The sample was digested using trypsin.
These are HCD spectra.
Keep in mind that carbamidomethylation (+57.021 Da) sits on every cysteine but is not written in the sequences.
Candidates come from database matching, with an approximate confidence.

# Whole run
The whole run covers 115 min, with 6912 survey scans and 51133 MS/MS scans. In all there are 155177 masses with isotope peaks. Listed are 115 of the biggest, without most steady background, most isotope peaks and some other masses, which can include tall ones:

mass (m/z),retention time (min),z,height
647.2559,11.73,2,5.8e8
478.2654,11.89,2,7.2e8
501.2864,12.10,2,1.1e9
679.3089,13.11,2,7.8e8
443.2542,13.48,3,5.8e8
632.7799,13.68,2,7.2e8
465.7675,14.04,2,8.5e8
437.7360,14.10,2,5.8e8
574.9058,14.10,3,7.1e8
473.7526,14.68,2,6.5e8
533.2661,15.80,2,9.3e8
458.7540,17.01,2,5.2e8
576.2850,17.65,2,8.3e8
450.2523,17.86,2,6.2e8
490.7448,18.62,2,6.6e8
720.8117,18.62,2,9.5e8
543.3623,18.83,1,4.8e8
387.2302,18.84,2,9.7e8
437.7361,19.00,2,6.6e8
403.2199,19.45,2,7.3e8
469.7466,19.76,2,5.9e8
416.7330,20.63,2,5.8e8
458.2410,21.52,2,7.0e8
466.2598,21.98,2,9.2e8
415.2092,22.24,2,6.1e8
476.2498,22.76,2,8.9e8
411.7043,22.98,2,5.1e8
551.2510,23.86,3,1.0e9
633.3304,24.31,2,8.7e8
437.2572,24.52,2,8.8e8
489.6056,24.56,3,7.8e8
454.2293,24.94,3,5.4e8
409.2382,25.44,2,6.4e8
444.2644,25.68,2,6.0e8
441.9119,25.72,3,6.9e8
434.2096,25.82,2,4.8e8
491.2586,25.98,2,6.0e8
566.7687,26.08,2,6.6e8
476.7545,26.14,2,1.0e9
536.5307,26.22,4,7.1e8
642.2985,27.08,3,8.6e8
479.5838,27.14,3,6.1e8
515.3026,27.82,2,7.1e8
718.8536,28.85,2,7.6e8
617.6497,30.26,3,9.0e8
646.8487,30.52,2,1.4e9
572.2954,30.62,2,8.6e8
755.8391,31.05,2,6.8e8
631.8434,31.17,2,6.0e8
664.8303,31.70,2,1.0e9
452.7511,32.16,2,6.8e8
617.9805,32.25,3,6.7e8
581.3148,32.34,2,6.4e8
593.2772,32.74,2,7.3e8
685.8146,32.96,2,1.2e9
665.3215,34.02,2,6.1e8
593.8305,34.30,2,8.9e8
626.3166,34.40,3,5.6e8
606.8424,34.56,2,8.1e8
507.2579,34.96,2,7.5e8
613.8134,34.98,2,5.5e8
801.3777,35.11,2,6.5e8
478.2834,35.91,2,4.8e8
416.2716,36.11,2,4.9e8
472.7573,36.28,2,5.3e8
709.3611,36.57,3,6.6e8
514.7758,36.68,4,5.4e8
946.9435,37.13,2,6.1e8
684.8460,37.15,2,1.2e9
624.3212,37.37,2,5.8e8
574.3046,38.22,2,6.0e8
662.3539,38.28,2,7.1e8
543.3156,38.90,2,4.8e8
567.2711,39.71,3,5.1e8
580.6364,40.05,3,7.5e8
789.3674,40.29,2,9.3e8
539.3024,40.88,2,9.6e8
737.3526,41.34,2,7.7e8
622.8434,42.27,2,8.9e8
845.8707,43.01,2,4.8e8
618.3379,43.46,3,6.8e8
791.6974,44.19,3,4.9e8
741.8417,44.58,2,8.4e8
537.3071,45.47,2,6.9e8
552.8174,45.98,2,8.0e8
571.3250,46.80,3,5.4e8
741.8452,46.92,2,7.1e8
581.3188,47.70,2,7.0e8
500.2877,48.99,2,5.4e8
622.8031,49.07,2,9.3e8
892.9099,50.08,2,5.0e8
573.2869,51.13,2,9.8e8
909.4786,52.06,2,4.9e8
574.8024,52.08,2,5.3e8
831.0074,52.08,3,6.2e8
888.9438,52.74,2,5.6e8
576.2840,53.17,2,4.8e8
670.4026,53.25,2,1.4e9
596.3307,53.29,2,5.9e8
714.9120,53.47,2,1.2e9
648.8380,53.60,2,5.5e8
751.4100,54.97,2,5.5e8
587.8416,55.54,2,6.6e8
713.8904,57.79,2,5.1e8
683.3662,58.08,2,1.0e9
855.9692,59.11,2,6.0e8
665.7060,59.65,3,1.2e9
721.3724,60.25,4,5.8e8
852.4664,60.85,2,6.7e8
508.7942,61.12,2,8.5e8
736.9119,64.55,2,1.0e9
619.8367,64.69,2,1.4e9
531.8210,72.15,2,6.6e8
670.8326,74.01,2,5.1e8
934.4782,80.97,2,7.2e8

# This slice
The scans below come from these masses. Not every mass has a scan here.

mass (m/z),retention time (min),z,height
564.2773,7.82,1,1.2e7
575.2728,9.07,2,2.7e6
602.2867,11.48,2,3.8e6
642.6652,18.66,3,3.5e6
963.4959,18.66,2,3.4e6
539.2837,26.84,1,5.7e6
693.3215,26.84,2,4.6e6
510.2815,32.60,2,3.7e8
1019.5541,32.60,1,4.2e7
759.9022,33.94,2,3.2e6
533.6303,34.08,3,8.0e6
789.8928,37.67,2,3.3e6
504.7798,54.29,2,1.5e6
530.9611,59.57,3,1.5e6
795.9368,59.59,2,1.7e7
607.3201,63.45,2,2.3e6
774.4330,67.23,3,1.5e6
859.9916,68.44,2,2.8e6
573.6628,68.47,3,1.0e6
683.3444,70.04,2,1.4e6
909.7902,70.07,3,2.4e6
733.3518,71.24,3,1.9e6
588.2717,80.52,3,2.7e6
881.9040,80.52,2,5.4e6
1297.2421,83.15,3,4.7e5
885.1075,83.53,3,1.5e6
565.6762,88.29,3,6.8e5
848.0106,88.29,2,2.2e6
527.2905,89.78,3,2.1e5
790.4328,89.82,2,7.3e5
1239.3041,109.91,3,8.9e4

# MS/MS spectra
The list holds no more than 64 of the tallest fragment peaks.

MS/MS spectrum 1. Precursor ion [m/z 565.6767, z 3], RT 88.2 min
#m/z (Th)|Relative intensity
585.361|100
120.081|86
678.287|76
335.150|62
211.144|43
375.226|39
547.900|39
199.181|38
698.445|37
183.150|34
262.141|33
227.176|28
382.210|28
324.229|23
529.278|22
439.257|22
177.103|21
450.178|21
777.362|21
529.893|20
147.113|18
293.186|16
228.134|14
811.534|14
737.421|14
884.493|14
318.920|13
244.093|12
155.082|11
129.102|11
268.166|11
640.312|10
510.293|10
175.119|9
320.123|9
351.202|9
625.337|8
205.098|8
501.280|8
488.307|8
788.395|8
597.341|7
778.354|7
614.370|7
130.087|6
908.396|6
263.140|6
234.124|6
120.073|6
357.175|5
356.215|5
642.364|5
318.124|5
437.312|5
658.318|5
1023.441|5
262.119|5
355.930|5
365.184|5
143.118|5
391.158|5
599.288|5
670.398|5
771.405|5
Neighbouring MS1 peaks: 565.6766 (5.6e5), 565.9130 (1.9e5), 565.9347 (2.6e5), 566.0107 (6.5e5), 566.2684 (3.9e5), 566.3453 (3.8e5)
Matched peaks:
  147.113 y1
  262.141 y2
  375.226 y3
  488.307 y4
  585.361 y5
  293.186 y5++
  698.445 y6
  811.534 y7
  670.398 y12++
  227.176 b2
  356.215 b3
  510.293 b5
  737.421 b7
  884.493 b8
  129.102 y1-H2O
  130.087 y1-NH3
  199.181 a2
  155.082 PG internal
  183.150 LP-CO internal
  211.144 LP internal
  228.134 LN internal
  234.124 NF-CO internal
  262.119 NF internal
  268.166 PGL internal
  324.229 LLP internal
  382.210 PGLN internal
  437.312 LLPI internal
  439.257 PIID internal
  529.278 PGLNF internal
  642.364 PGLNFL internal
  120.081 immonium F
Leading candidate: ILEPGLNFLLPIIDK
Probability: 99%

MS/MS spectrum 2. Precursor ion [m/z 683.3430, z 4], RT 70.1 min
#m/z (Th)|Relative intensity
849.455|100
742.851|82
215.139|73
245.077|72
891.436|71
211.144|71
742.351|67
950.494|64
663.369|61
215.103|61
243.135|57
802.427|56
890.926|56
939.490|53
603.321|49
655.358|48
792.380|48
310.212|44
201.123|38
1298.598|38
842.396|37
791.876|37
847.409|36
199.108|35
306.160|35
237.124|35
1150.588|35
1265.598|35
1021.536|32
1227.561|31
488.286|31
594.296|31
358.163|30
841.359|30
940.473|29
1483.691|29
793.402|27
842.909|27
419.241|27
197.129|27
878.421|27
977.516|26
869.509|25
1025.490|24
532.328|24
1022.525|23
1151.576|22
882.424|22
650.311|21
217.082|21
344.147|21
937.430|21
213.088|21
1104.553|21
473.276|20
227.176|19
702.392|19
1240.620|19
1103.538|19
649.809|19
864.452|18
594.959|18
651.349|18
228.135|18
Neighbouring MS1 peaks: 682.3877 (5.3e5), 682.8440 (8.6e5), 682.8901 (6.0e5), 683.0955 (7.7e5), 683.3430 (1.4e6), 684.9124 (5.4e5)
Matched peaks:
  655.358 y5
  802.427 y6
  939.490 y7
  1227.561 y9
  1298.598 y10
  649.809 y10++
  1483.691 y12
  742.351 y12++
  791.876 y13++
  842.396 y14++
  890.926 y15++
  594.296 y15+++
  243.135 b2
  882.424 y15-NH3++
  215.139 a2
  310.212 PIV internal
  473.276 PIVY internal
  650.311 y10++ isotope
  742.851 y12++ isotope
  792.380 y13++ isotope
Leading candidate: ELMPIVYTPTVGQACQHFGFIYR as its M+3 isotope
Probability: 90%

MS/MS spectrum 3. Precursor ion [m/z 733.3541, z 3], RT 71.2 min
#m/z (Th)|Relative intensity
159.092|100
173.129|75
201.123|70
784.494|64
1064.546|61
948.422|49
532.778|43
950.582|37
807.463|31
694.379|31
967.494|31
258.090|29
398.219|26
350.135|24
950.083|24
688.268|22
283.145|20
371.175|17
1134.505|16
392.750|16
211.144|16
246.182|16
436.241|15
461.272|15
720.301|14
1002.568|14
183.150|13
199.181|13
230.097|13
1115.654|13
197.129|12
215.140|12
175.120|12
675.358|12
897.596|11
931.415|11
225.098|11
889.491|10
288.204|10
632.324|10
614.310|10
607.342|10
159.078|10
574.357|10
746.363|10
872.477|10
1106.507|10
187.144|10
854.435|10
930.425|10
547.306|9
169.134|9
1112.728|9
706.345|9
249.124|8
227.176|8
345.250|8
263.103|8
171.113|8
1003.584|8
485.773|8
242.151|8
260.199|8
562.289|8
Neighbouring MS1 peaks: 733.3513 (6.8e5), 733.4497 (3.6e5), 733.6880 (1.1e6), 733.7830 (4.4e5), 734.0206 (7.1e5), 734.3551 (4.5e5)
Matched peaks:
  246.182 y2
  345.250 y3
  173.129 y3++
  607.342 y5
  694.379 y6
  807.463 y7
  967.494 y8
  1064.546 y9
  532.778 y9++
  398.219 b3
  632.324 b5
  746.363 b6
  948.422 b8
  1134.505 b9
  614.310 b5-H2O
  1106.507 a9
  201.123 LS internal
  225.098 HS internal
  230.097 PC-CO internal
  258.090 PC internal
  263.103 FD internal
  350.135 SFD internal
  371.175 PCL internal
  720.301 PCLSFD internal
  159.092 immonium W
Leading candidate: LFHSFNSDWPCLSFDVVK
Probability: 99%

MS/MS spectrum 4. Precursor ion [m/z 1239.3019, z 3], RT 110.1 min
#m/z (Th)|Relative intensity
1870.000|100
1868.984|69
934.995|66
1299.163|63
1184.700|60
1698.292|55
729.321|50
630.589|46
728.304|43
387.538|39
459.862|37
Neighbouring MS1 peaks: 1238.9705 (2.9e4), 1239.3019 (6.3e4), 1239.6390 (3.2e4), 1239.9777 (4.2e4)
Matched peaks: no ion series assigned
Leading candidate: none found

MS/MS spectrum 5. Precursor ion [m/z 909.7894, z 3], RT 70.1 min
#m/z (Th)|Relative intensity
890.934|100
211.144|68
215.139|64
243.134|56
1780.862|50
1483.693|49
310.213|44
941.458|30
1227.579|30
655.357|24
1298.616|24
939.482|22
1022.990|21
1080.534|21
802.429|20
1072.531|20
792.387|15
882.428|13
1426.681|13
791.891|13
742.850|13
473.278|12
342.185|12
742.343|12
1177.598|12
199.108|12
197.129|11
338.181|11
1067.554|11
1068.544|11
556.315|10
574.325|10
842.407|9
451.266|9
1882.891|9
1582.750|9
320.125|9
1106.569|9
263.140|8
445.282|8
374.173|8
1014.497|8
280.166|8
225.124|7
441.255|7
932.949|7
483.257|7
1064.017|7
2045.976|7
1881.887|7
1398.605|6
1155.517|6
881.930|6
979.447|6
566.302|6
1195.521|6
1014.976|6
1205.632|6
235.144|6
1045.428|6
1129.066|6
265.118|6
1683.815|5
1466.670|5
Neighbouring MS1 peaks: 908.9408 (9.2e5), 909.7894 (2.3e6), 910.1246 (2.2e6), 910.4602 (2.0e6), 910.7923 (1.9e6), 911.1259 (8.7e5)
Matched peaks:
  338.181 y2
  451.266 y3
  655.357 y5
  802.429 y6
  939.482 y7
  1067.554 y8
  1227.579 y9
  1298.616 y10
  1426.681 y11
  1483.693 y12
  742.343 y12++
  1582.750 y13
  791.891 y13++
  1683.815 y14
  842.407 y14++
  1780.862 y15
  890.934 y15++
  1881.887 y16
  941.458 y16++
  1022.990 y17++
  1072.531 y18++
  1129.066 y19++
  1177.598 y20++
  243.134 b2
  374.173 b3
  1466.670 y12-NH3
  881.930 y15-H2O++
  882.428 y15-NH3++
  932.949 y16-NH3++
  1064.017 y18-NH3++
  225.124 b2-H2O
  566.302 b5-H2O
  215.139 a2
  199.108 TP internal
  211.144 PI internal
  235.144 VY-CO internal
  263.140 VY internal
  265.118 YT internal
  310.213 PIV internal
  342.185 LMP internal
  441.255 MPIV internal
  473.278 PIVY internal
  483.257 PTVGQ internal
  574.325 PIVYT internal
  742.850 y12++ isotope
  792.387 y13++ isotope
  1882.891 y16 isotope
Leading candidate: ELMPIVYTPTVGQACQHFGFIYR
Probability: 99%

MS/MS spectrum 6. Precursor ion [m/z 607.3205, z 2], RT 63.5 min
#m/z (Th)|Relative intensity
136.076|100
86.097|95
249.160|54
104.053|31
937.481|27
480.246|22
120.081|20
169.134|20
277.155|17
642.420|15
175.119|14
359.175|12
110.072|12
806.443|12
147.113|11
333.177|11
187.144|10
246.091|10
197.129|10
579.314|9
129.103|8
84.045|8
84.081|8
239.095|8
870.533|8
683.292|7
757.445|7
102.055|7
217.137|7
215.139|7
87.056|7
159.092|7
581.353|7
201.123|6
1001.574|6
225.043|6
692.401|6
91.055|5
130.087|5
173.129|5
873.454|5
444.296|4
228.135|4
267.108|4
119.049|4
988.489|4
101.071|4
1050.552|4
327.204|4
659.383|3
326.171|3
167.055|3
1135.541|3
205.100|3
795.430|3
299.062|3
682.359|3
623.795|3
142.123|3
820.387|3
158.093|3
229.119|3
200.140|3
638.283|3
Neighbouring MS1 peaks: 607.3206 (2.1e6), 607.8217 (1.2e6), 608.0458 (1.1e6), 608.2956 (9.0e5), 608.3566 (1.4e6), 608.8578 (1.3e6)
Matched peaks:
  147.113 y1
  333.177 y3
  480.246 y4
  579.314 y5
  692.401 y6
  806.443 y7
  937.481 y8
  277.155 b2
  129.103 y1-H2O
  130.087 y1-NH3
  249.160 a2
  200.140 NL-CO internal
  228.135 NL internal
  246.091 MN internal
  327.204 NLV internal
  359.175 LMN internal
  84.045 immonium E-H2O
  84.081 immonium K-NH3
  86.097 immonium L/I
  87.056 immonium N
  102.055 immonium E
  104.053 immonium M
  120.081 immonium F
  136.076 immonium Y
Leading candidate: YLMNLVFGEK
Probability: 99%
Likely interfering peptide: EHQELLSMPVEFDYEHGLVR [z=4] - y1 175.119, b2 267.108, y4 444.296, y5 581.353, y7 873.454, y8 988.489

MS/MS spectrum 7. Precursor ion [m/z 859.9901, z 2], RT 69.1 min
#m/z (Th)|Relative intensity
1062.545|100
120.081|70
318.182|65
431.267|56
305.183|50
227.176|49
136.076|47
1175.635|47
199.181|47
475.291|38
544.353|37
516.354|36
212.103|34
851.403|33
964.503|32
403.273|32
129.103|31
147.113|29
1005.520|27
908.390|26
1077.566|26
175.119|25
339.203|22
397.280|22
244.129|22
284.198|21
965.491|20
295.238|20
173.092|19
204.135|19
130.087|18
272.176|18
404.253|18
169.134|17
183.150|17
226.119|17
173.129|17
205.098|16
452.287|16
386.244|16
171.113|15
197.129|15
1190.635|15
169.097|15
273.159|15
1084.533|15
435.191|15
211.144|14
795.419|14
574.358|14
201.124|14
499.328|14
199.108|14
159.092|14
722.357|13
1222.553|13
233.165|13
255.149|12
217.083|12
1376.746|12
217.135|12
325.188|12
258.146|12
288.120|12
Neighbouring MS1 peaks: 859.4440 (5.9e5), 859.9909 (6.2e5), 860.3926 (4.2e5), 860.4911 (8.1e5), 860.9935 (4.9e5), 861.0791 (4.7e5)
Matched peaks:
  147.113 y1
  204.135 y2
  305.183 y3
  404.253 y4
  475.291 y5
  574.358 y6
  1005.520 y10
  1062.545 y11
  1175.635 y12
  227.176 b2
  431.267 b4
  544.353 b5
  129.103 y1-H2O
  130.087 y1-NH3
  386.244 y4-H2O
  199.181 a2
  403.273 a4
  516.354 a5
  258.146 IGS internal
  284.198 GLI internal
  318.182 LFG internal
  120.081 immonium F
Leading candidate: LLFGLIGSEQSVAVTGK
Probability: 99%

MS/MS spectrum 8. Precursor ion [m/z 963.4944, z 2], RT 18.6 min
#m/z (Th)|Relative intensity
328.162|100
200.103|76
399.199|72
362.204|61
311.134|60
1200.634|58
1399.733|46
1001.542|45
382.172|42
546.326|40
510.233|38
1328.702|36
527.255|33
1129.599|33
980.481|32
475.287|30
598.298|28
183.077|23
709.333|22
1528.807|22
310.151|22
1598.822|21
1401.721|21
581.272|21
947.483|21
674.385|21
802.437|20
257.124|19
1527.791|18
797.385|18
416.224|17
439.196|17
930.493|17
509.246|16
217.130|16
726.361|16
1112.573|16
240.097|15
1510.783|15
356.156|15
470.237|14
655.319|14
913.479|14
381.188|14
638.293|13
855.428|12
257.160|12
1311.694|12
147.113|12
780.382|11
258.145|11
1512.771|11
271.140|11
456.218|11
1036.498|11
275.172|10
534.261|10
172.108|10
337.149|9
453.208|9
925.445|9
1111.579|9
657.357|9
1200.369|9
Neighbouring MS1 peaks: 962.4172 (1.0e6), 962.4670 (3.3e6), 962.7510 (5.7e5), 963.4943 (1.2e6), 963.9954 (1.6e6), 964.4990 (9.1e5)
Matched peaks:
  147.113 y1
  275.172 y2
  362.204 y3
  475.287 y4
  546.326 y5
  674.385 y6
  802.437 y7
  930.493 y8
  1001.542 y9
  1129.599 y10
  1200.634 y11
  1328.702 y12
  1399.733 y13
  1527.791 y14
  1598.822 y15
  200.103 b2
  328.162 b3
  399.199 b4
  527.255 b5
  598.298 b6
  726.361 b7
  797.385 b8
  925.445 b9
  257.160 y2-H2O
  258.145 y2-NH3
  657.357 y6-NH3
  913.479 y8-NH3
  1111.579 y10-H2O
  1112.573 y10-NH3
  1510.783 y14-NH3
  855.428 y16-NH3++
  183.077 b2-NH3
  310.151 b3-H2O
  311.134 b3-NH3
  381.188 b4-H2O
  382.172 b4-NH3
  509.246 b5-H2O
  510.233 b5-NH3
  581.272 b6-NH3
  709.333 b7-NH3
  172.108 a2
  257.124 QQ internal
  271.140 AQA internal
  456.218 QQAQ internal
  1528.807 y14 isotope
Leading candidate: AQQAQAQAQAQQQALSQK
Probability: 99%

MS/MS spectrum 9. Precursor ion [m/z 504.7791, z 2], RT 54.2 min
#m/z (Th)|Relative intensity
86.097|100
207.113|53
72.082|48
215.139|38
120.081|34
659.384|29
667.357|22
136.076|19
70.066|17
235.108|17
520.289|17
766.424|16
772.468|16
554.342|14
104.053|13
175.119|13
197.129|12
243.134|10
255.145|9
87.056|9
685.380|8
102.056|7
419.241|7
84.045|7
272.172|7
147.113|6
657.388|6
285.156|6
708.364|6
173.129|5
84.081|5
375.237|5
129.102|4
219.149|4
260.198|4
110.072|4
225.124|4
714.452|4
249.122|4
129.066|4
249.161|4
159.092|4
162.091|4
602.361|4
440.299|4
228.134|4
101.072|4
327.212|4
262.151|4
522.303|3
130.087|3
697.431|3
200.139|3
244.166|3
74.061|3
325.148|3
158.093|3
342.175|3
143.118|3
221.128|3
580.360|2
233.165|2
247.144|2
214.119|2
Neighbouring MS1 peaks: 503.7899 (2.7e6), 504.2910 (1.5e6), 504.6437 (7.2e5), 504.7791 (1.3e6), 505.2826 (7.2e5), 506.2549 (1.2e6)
Matched peaks:
  175.119 y1
  272.172 y2
  419.241 y3
  520.289 y4
  667.357 y5
  766.424 y6
  243.134 b2
  158.093 y1-NH3
  255.145 y2-NH3
  225.124 b2-H2O
  102.056 a1
  215.139 a2
  219.149 VF-CO internal
  221.128 FT-CO internal
  247.144 VF internal
  249.122 FT internal
  70.066 immonium P
  72.082 immonium V
  74.061 immonium T
  84.045 immonium E-H2O
  86.097 immonium L/I
  120.081 immonium F
Leading candidate: EIVFTFPR
Probability: 99%
Likely interfering peptide: SFIGNLISR [z=2] - b2 235.108, y2 262.151, y3 375.237, y5 602.361, y6 659.384, y7 772.468

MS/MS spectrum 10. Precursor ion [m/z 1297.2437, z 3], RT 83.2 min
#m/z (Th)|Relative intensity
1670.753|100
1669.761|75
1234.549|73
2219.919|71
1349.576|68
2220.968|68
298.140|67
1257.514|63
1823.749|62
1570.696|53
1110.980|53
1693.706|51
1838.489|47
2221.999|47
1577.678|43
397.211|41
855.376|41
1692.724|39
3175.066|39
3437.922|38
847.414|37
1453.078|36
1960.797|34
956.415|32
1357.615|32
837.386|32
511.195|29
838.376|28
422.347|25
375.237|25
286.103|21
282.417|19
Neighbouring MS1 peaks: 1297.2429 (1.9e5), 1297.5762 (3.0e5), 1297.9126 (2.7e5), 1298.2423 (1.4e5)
Matched peaks:
  375.237 y3
  847.414 y7
  1234.549 y10
  1349.576 y11
  1577.678 y13
  1692.724 y14
  1823.749 y15
  2219.919 y19
  855.376 b8
  956.415 b9
  1257.514 b12
  1570.696 b15
  1669.761 b16
  837.386 b8-H2O
  298.140 PEA internal
  397.211 VPEA internal
  1670.753 b16 isotope
Leading candidate: SHTAEDTLTDEGVVDVPEAVMDDIDEEELDEDISR as its M+1 isotope
Probability: 90%

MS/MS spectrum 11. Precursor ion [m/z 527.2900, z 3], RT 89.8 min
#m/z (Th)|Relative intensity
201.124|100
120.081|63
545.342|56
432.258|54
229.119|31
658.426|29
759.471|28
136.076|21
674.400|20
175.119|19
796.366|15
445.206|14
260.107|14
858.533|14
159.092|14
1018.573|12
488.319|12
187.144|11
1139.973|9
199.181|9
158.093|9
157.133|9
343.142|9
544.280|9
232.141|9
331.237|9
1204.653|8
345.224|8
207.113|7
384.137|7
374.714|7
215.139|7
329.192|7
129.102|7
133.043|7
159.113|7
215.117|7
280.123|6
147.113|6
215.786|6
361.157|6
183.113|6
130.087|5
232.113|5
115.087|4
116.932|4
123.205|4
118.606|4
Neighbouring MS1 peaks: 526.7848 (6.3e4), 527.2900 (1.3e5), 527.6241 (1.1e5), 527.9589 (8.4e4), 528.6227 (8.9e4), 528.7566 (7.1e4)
Matched peaks:
  175.119 y1
  232.141 y2
  345.224 y3
  432.258 y4
  545.342 y5
  658.426 y6
  759.471 y7
  1018.573 y9
  229.119 b2
  158.093 y1-NH3
  215.117 y2-NH3
  445.206 b4-H2O
  544.280 b5-H2O
  201.124 a2
  187.144 TL-CO internal
  215.139 TL internal
  232.113 VC-CO internal
  260.107 VC internal
  343.142 CVT-H2O internal
  361.157 CVT internal
  120.081 immonium F
  133.043 immonium C(cam)
Leading candidate: DLFSVCVTLLSLGR
Probability: 99%

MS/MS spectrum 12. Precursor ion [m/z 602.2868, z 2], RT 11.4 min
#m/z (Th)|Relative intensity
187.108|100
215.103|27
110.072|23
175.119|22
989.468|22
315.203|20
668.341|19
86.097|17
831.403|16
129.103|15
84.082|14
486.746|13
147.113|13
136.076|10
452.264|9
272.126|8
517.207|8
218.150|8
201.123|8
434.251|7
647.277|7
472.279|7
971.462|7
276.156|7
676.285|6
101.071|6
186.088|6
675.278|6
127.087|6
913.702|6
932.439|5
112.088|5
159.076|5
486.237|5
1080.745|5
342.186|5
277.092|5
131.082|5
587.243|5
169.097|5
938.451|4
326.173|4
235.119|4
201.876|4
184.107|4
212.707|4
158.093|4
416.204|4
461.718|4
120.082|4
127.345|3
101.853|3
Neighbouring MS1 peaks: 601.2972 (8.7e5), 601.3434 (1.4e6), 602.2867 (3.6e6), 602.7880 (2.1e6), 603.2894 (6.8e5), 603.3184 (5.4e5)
Matched peaks:
  147.113 y1
  218.150 y2
  315.203 y3
  452.264 y4
  668.341 y6
  831.403 y7
  416.204 y7++
  932.439 y8
  989.468 y9
  215.103 b2
  272.126 b3
  129.103 y1-H2O
  201.123 y2-NH3
  434.251 y4-H2O
  971.462 y9-H2O
  486.237 y9-H2O++
  187.108 a2
  131.082 GT-CO internal
  159.076 GT internal
  169.097 PA internal
  235.119 HP internal
  517.207 YSEH internal
  84.082 immonium K-NH3
  110.072 immonium H
  136.076 immonium Y
Leading candidate: DVGTYSEHPAK
Probability: 99%

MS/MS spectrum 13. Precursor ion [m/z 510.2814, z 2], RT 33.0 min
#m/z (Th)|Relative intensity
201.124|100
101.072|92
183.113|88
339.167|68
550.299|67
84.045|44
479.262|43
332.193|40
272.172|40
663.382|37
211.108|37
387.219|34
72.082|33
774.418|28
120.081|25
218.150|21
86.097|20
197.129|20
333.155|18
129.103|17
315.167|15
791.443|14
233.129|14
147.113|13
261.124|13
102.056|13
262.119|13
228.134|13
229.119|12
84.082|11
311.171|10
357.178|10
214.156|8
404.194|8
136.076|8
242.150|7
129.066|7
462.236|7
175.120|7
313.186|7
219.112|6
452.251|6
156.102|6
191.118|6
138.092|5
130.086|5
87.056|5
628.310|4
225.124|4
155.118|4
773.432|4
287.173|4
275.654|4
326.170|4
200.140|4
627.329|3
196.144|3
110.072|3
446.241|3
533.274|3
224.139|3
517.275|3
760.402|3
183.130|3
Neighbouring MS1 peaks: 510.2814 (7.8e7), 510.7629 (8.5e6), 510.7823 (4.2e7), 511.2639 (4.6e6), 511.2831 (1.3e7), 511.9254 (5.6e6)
Matched peaks:
  147.113 y1
  218.150 y2
  332.193 y3
  479.262 y4
  550.299 y5
  275.654 y5++
  663.382 y6
  791.443 y7
  229.119 b2
  357.178 b3
  129.103 y1-H2O
  130.086 y1-NH3
  200.140 y2-H2O
  315.167 y3-NH3
  462.236 y4-NH3
  533.274 y5-NH3
  774.418 y7-NH3
  211.108 b2-H2O
  339.167 b3-H2O
  452.251 b4-H2O
  102.056 a1
  201.124 a2
  191.118 AF-CO internal
  214.156 QL-CO internal
  219.112 AF internal
  228.134 VQ internal
  242.150 QL internal
  262.119 FN internal
  313.186 QLA internal
  333.155 AFN internal
  404.194 AFNA internal
  446.241 LAFN internal
  72.082 immonium V
  84.045 immonium E-H2O
  84.082 immonium K-NH3
  86.097 immonium L/I
  87.056 immonium N
  101.072 immonium Q
  120.081 immonium F
Leading candidate: EVQLAFNAK
Probability: 99%

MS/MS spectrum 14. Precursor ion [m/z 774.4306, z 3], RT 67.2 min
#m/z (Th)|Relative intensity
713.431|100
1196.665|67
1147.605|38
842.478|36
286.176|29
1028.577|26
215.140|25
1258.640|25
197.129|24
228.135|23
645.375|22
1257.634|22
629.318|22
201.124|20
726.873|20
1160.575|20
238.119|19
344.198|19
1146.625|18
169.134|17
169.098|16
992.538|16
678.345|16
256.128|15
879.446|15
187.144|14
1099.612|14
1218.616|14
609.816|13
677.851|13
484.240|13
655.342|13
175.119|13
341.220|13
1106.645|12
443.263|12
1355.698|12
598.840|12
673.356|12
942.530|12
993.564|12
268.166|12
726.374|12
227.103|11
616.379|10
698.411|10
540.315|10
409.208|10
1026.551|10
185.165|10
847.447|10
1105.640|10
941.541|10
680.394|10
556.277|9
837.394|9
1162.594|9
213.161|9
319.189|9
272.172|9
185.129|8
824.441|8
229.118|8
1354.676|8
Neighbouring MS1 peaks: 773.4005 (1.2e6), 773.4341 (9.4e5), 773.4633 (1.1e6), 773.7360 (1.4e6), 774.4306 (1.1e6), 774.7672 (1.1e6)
Matched peaks:
  175.119 y1
  616.379 y6
  713.431 y7
  842.478 y8
  941.541 y9
  1028.577 y10
  1099.612 y11
  1196.665 y12
  598.840 y12++
  185.129 b2
  286.176 b3
  698.411 b7
  1026.551 b10
  268.166 b3-H2O
  680.394 b7-H2O
  238.119 PAS-H2O internal
  256.128 PAS internal
  484.240 PASVE internal
Leading candidate: LATLVEAVNDVPASVEPSAVALR
Probability: 99%

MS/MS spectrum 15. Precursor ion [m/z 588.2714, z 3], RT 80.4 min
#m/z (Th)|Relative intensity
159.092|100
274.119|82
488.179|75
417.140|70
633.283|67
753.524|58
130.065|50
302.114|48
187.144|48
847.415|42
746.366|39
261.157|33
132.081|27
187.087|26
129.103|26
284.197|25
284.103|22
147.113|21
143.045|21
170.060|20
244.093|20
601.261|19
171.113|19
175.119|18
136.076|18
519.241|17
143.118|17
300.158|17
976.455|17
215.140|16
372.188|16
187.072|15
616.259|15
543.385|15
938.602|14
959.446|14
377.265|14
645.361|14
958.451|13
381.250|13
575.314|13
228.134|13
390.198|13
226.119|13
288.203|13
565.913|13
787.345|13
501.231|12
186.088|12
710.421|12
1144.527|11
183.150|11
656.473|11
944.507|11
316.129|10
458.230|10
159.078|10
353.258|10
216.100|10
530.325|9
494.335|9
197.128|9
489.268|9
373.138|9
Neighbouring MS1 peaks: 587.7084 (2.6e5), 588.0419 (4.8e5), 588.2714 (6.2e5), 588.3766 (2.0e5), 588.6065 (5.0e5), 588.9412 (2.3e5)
Matched peaks:
  147.113 y1
  261.157 y2
  390.198 y3
  519.241 y4
  633.283 y5
  746.366 y6
  847.415 y7
  976.455 y8
  302.114 b2
  417.140 b3
  488.179 b4
  601.261 b5
  787.345 b6
  129.103 y1-H2O
  372.188 y3-H2O
  187.087 y3-NH3++
  501.231 y4-H2O
  616.259 y5-NH3
  958.451 y8-H2O
  1144.527 y9-H2O
  284.103 b2-H2O
  274.119 a2
  159.078 DA-CO internal
  187.072 DA internal
  187.144 TL-CO internal
  197.128 TL-H2O internal
  215.140 TL internal
  216.100 NE-CO internal
  228.134 LN internal
  244.093 NE internal
  300.158 DAI internal
  316.129 WE internal
  373.138 NEE internal
  159.092 immonium W
Leading candidate: DWDAIWETLNEENK
Probability: 99%
Likely interfering peptide: VALLGAAGGIGQPLGLLLK [z=3] - b2 171.113, b3 284.197, y5 543.385, y6 656.473, b9 710.421, y7 753.524, y9 938.602

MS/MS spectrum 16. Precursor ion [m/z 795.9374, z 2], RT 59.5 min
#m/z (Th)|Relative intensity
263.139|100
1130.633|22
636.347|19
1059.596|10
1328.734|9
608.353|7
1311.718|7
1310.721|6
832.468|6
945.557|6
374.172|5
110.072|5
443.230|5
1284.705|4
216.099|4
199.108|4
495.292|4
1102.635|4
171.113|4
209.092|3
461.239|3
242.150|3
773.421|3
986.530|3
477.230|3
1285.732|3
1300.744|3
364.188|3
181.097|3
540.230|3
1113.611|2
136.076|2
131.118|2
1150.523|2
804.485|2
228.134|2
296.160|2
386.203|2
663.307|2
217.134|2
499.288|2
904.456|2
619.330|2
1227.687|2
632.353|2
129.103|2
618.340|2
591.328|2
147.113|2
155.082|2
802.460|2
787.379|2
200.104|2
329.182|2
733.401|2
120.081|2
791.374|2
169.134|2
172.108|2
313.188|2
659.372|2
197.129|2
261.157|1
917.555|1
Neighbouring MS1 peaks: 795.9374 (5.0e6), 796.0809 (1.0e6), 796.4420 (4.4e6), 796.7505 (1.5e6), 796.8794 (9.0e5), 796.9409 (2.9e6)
Matched peaks:
  263.139 y2
  364.188 y3
  461.239 y4
  216.099 b2
  329.182 b3
  386.203 b4
  499.288 b5
  636.347 b6
  733.401 b7
  832.468 b8
  945.557 b9
  1059.596 b10
  1130.633 b11
  1227.687 b12
  1328.734 b13
  443.230 y4-H2O
  618.340 b6-H2O
  1113.611 b11-NH3
  1310.721 b13-H2O
  1311.718 b13-NH3
  608.353 a6
  917.555 a9
  1102.635 a11
  1300.744 a13
  169.134 PV-CO internal
  171.113 LG internal
  181.097 PT-H2O internal
  197.129 PV internal
  199.108 PT internal
  228.134 NL internal
  296.160 PTP internal
  495.292 PVLNA internal
  110.072 immonium H
  120.081 immonium F
Leading candidate: TNLGLHPVLNAPTPF
Probability: 99%

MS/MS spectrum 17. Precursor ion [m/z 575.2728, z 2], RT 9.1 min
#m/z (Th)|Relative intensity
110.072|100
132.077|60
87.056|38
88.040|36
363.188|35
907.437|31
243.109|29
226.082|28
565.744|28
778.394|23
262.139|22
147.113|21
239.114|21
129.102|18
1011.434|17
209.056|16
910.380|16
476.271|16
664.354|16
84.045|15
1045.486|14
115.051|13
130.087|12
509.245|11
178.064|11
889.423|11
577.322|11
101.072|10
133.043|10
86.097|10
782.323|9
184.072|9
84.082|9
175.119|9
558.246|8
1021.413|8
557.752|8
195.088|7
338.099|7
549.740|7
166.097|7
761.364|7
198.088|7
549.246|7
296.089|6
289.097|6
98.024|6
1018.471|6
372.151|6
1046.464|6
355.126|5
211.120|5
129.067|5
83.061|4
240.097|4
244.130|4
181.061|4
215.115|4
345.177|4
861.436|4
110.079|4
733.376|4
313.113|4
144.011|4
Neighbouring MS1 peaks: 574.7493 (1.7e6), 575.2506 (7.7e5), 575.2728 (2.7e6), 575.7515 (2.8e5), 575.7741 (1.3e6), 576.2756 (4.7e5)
Matched peaks:
  147.113 y1
  262.139 y2
  363.188 y3
  476.271 y4
  577.322 y5
  664.354 y6
  778.394 y7
  907.437 y8
  243.109 b2
  372.151 b3
  129.102 y1-H2O
  130.087 y1-NH3
  244.130 y2-H2O
  345.177 y3-H2O
  761.364 y7-NH3
  889.423 y8-H2O
  1018.471 y9-NH3
  509.245 y9-H2O++
  226.082 b2-NH3
  355.126 b3-NH3
  87.056 a1
  215.115 a2
  84.045 immonium E-H2O
  84.082 immonium K-NH3
  86.097 immonium L/I
  88.040 immonium D
  101.072 immonium Q
Leading candidate: NQENSTLTDK
Probability: 99%

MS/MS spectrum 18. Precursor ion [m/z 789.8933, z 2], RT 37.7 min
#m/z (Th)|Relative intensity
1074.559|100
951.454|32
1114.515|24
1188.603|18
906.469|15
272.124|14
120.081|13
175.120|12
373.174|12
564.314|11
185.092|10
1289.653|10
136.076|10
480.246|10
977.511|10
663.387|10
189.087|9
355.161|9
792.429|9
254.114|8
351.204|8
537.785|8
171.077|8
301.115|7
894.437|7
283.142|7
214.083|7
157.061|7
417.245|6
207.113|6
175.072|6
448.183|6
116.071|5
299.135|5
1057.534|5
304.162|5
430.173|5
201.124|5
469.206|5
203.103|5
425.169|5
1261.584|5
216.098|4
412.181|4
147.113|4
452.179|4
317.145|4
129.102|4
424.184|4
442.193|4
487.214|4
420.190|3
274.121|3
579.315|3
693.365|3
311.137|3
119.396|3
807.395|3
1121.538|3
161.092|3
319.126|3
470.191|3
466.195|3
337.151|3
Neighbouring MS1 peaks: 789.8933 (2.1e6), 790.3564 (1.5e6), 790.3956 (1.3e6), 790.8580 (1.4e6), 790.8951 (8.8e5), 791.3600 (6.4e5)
Matched peaks:
  175.120 y1
  304.162 y2
  417.245 y3
  564.314 y4
  663.387 y5
  792.429 y6
  906.469 y7
  977.511 y8
  1074.559 y9
  537.785 y9++
  1188.603 y10
  1289.653 y11
  189.087 b2
  480.246 y8-H2O++
  1057.534 y9-NH3
  171.077 b2-H2O
  272.124 b3-H2O
  373.174 b4-H2O
  487.214 b5-H2O
  161.092 a2
  185.092 TT-H2O internal
  203.103 TT internal
  216.098 TN internal
  283.142 NPA internal
  299.135 TTN-H2O internal
  317.145 TTN internal
  412.181 PANE internal
  120.081 immonium F
Leading candidate: STTTNPANEVFIER
Probability: 99%

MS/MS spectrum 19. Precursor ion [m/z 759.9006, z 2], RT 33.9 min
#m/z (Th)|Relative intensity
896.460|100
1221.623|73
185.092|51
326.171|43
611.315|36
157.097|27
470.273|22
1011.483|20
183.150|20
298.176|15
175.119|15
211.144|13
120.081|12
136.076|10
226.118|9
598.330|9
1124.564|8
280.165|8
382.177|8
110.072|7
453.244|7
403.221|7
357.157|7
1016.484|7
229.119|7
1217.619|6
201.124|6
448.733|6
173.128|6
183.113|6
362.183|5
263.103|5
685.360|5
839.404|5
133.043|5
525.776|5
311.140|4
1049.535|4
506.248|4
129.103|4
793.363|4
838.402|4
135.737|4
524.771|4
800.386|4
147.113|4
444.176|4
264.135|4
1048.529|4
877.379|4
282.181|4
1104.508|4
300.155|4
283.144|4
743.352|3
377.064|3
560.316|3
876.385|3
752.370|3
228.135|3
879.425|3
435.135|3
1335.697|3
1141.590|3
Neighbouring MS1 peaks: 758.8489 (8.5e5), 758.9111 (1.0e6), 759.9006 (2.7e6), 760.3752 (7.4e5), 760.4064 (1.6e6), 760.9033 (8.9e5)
Matched peaks:
  175.119 y1
  470.273 y4
  598.330 y6
  685.360 y7
  896.460 y9
  448.733 y9++
  1011.483 y10
  506.248 y10++
  1124.564 y11
  1221.623 y12
  611.315 y12++
  185.092 b2
  298.176 b3
  1049.535 b11
  453.244 y4-NH3
  879.425 y9-NH3
  280.165 b3-H2O
  157.097 a2
  183.150 PI-CO internal
  201.124 LD-CO internal
  211.144 PI internal
  226.118 GAP internal
  229.119 LD internal
  326.171 PLD internal
Leading candidate: SPIPLDPNSGAPPTR
Probability: 99%

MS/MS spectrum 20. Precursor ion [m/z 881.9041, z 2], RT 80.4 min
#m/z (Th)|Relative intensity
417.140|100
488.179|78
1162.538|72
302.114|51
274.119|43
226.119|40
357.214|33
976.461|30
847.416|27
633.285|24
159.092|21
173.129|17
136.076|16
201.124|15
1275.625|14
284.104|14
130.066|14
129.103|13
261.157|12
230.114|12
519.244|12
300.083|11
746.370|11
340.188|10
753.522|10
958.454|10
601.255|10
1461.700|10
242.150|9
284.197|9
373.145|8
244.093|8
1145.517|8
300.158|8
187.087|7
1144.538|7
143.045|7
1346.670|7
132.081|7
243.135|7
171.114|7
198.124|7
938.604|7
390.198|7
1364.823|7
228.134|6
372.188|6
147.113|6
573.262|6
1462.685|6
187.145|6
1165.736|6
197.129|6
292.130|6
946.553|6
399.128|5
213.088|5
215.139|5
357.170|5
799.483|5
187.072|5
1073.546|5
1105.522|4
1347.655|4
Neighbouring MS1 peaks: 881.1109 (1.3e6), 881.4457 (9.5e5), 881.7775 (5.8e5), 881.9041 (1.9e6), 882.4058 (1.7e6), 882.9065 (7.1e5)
The same neutral mass as scan 15, at another charge and at about the same time. Recurring here: that scan's y1, y2, y3, y4, y5, y6, y7 and y8.
Matched peaks:
  147.113 y1
  261.157 y2
  390.198 y3
  519.244 y4
  633.285 y5
  746.370 y6
  847.416 y7
  976.461 y8
  1162.538 y9
  1275.625 y10
  1346.670 y11
  1461.700 y12
  302.114 b2
  417.140 b3
  488.179 b4
  129.103 y1-H2O
  372.188 y3-H2O
  958.454 y8-H2O
  1144.538 y9-H2O
  1145.517 y9-NH3
  573.262 y9-NH3++
  284.104 b2-H2O
  399.128 b3-H2O
  274.119 a2
  187.072 DA internal
  187.145 TL-CO internal
  197.129 TL-H2O internal
  215.139 TL internal
  228.134 LN internal
  244.093 NE internal
  300.158 DAI internal
  159.092 immonium W
Leading candidate: DWDAIWETLNEENK
Probability: 99%
Likely interfering peptide: VALLGAAGGIGQPLGLLLK [z=2] - b2 171.114, b3 284.197, y7 753.522, y9 938.604, y12 1165.736, y15 1364.823

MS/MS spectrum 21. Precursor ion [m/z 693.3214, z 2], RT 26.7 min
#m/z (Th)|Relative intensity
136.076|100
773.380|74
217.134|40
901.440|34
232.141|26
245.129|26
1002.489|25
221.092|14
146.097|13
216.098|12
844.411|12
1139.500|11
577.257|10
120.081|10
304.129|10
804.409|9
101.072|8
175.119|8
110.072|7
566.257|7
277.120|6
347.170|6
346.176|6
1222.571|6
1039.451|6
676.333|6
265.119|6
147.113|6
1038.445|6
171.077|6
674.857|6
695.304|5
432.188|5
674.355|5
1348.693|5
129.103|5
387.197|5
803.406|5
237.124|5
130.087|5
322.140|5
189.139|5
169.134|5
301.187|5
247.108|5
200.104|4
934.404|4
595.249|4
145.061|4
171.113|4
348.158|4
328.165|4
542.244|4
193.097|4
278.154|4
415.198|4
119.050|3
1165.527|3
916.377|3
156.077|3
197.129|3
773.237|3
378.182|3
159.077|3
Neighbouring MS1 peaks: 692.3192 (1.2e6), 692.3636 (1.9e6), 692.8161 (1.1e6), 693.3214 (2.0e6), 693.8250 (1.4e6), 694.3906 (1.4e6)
Matched peaks:
  175.119 y1
  232.141 y2
  347.170 y3
  577.257 y5
  676.333 y6
  773.380 y7
  387.197 y7++
  844.411 y8
  901.440 y9
  1002.489 y10
  1222.571 y12
  221.092 b2
  378.182 y7-H2O++
  595.249 b6-H2O
  193.097 a2
  159.077 TG internal
  169.134 PV-CO internal
  197.129 PV internal
  237.124 YT-CO internal
  247.108 YT-H2O internal
  265.119 YT internal
  304.129 GYT-H2O internal
  322.140 GYT internal
  542.244 PVTED internal
  136.076 immonium Y
Leading candidate: YGYTGAPVTEDGR
Probability: 99%

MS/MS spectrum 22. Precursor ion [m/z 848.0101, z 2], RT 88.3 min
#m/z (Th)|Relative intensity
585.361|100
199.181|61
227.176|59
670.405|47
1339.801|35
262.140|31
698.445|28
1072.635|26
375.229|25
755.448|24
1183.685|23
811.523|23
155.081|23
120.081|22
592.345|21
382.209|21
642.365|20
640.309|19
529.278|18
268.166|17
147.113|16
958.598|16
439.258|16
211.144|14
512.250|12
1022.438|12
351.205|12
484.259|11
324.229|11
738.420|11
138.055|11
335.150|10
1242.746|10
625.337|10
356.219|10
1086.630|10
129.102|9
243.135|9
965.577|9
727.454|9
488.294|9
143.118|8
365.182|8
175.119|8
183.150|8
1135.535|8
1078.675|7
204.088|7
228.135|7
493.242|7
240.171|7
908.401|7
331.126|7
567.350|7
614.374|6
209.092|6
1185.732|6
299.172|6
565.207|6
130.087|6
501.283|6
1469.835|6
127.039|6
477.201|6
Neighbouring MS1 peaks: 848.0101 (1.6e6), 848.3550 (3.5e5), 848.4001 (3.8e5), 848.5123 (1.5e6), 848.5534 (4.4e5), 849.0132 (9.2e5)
Same neutral mass as scan 1, in a different charge state and at about the same time. Recurring here: scan 1's b2, b3, y1, y2, y5, y6, y7 and y12++.
Matched peaks:
  147.113 y1
  262.140 y2
  585.361 y5
  698.445 y6
  811.523 y7
  958.598 y8
  1072.635 y9
  1185.732 y10
  1242.746 y11
  1339.801 y12
  670.405 y12++
  227.176 b2
  356.219 b3
  129.102 y1-H2O
  130.087 y1-NH3
  567.350 y5-H2O
  199.181 a2
  155.081 PG internal
  183.150 LP-CO internal
  211.144 LP internal
  228.135 LN internal
  243.135 LE internal
  268.166 PGL internal
  324.229 LLP internal
  382.209 PGLN internal
  439.258 PIID internal
  529.278 PGLNF internal
  642.365 PGLNFL internal
  120.081 immonium F
Leading candidate: ILEPGLNFLLPIIDK
Probability: 99%

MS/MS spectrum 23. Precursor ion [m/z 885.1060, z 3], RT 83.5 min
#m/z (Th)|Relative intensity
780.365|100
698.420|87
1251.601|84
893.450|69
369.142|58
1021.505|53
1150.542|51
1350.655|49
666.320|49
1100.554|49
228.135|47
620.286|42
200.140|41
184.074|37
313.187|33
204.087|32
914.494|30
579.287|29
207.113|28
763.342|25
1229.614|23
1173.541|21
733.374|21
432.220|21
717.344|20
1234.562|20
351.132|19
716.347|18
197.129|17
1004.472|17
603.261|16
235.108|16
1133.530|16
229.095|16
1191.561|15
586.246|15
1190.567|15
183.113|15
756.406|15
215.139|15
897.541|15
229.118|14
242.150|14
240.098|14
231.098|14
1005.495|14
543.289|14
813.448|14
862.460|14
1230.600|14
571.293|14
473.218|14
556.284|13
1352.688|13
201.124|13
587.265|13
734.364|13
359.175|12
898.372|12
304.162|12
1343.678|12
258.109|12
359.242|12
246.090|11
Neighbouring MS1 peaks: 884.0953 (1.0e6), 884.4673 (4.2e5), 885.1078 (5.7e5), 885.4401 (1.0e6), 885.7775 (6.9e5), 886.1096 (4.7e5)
Matched peaks:
  304.162 y2
  432.220 y3
  579.287 y4
  666.320 y5
  780.365 y6
  893.450 y7
  1021.505 y8
  1150.542 y9
  1251.601 y10
  1350.655 y11
  228.135 b2
  359.175 b3
  473.218 b4
  620.286 b5
  733.374 b6
  1133.530 b10
  1190.567 b11
  763.342 y6-NH3
  1004.472 y8-NH3
  1234.562 y10-NH3
  603.261 b5-NH3
  716.347 b6-NH3
  1173.541 b11-NH3
  200.140 a2
  183.113 VT-H2O internal
  197.129 IT-H2O internal
  201.124 VT internal
  207.113 SF-CO internal
  215.139 IT internal
  229.095 NGG internal
  231.098 TE internal
  235.108 SF internal
  240.098 EQ-H2O internal
  242.150 QL internal
  246.090 MN internal
  258.109 EQ internal
  1191.561 b11 isotope
Leading candidate: NLMNFITQNGGIVTEQLNSFQER
Probability: 99%

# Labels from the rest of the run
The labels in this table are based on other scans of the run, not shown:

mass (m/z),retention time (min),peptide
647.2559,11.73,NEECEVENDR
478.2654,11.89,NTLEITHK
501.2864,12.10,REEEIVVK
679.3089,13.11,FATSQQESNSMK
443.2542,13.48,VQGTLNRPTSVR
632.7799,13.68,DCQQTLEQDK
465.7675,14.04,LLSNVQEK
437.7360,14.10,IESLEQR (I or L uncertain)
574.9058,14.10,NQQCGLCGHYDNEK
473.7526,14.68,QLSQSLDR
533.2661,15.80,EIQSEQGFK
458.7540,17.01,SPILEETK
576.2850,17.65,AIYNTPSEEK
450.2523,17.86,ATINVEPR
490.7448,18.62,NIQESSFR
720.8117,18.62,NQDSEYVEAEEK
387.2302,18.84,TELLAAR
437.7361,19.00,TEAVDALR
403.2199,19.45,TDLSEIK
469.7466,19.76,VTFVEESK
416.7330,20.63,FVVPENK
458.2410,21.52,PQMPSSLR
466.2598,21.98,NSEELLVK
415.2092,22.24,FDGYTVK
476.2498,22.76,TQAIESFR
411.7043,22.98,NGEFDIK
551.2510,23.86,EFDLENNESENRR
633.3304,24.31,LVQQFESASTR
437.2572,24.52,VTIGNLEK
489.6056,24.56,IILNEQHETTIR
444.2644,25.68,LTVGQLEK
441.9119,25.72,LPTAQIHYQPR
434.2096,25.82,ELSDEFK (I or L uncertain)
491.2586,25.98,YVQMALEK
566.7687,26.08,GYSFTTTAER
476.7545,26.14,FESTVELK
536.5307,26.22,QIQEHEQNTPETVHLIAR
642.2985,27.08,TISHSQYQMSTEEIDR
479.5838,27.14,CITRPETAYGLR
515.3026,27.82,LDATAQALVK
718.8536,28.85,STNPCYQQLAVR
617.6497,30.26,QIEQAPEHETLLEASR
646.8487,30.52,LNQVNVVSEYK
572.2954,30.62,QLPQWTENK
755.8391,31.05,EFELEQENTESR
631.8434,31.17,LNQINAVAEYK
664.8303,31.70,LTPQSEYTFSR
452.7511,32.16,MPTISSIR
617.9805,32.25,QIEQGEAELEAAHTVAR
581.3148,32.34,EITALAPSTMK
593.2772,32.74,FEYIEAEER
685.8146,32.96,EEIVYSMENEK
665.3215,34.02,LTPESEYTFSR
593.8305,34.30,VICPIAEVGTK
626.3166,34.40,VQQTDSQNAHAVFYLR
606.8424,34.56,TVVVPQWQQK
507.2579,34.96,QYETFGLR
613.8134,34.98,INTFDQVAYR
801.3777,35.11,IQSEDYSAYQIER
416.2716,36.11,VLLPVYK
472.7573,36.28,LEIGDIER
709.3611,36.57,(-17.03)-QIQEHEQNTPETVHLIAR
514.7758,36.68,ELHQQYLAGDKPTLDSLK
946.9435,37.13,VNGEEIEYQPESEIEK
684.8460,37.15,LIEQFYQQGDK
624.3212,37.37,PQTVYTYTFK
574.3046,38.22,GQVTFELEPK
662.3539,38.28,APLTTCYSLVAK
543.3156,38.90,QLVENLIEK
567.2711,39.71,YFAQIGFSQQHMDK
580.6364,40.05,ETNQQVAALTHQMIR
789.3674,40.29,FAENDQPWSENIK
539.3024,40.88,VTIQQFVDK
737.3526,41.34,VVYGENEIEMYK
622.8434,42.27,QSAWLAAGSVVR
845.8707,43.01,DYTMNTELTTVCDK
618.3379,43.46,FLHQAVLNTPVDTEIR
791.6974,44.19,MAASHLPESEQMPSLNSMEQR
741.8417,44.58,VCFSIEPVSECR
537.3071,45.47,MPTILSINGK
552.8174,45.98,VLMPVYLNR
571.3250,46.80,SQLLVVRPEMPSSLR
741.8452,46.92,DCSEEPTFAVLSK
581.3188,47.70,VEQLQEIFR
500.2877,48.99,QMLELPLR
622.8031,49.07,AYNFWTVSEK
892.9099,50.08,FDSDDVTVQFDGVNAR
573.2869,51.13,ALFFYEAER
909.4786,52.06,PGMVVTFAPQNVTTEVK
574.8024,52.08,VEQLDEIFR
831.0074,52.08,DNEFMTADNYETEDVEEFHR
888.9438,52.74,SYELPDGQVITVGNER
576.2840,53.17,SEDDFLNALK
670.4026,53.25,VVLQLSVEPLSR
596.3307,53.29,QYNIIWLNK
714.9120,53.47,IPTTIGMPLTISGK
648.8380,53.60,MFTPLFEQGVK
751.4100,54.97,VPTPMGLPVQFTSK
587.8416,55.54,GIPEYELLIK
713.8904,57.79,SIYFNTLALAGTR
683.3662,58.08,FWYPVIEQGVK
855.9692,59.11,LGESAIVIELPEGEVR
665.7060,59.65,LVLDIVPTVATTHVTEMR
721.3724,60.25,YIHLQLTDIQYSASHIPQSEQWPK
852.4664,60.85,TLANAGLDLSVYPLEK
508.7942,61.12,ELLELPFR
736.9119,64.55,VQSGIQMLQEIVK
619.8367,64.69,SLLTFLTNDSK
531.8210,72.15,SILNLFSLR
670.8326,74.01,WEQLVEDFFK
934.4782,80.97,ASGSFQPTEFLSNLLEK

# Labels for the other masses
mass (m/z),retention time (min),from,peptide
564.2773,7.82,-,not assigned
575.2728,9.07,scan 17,NQENSTLTDK
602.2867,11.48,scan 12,DVGTYSEHPAK
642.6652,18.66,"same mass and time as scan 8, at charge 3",AQQAQAQAQAQQQALSQK
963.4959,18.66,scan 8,AQQAQAQAQAQQQALSQK
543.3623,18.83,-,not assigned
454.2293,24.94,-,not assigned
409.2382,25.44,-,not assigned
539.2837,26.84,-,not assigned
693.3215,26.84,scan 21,YGYTGAPVTEDGR
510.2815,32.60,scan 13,EVQLAFNAK
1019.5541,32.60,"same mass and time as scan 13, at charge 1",EVQLAFNAK
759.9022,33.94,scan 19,SPIPLDPNSGAPPTR
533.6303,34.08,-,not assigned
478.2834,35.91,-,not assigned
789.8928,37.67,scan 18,STTTNPANEVFIER
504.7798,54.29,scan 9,EIVFTFPR
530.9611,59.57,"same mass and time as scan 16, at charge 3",TNLGLHPVLNAPTPF
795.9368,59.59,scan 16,TNLGLHPVLNAPTPF
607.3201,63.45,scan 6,YLMNLVFGEK
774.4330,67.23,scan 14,LATLVEAVNDVPASVEPSAVALR
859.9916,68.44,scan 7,LLFGLIGSEQSVAVTGK
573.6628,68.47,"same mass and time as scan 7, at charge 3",LLFGLIGSEQSVAVTGK
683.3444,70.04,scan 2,ELMPIVYTPTVGQACQHFGFIYR as its M+3 isotope
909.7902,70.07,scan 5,ELMPIVYTPTVGQACQHFGFIYR
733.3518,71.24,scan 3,LFHSFNSDWPCLSFDVVK
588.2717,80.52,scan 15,DWDAIWETLNEENK
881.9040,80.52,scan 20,DWDAIWETLNEENK
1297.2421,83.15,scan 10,SHTAEDTLTDEGVVDVPEAVMDDIDEEELDEDISR as its M+1 isotope
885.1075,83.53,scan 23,NLMNFITQNGGIVTEQLNSFQER
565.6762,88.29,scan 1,ILEPGLNFLLPIIDK
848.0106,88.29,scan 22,ILEPGLNFLLPIIDK
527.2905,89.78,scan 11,DLFSVCVTLLSLGR
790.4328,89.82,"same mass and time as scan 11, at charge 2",DLFSVCVTLLSLGR
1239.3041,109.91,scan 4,not assigned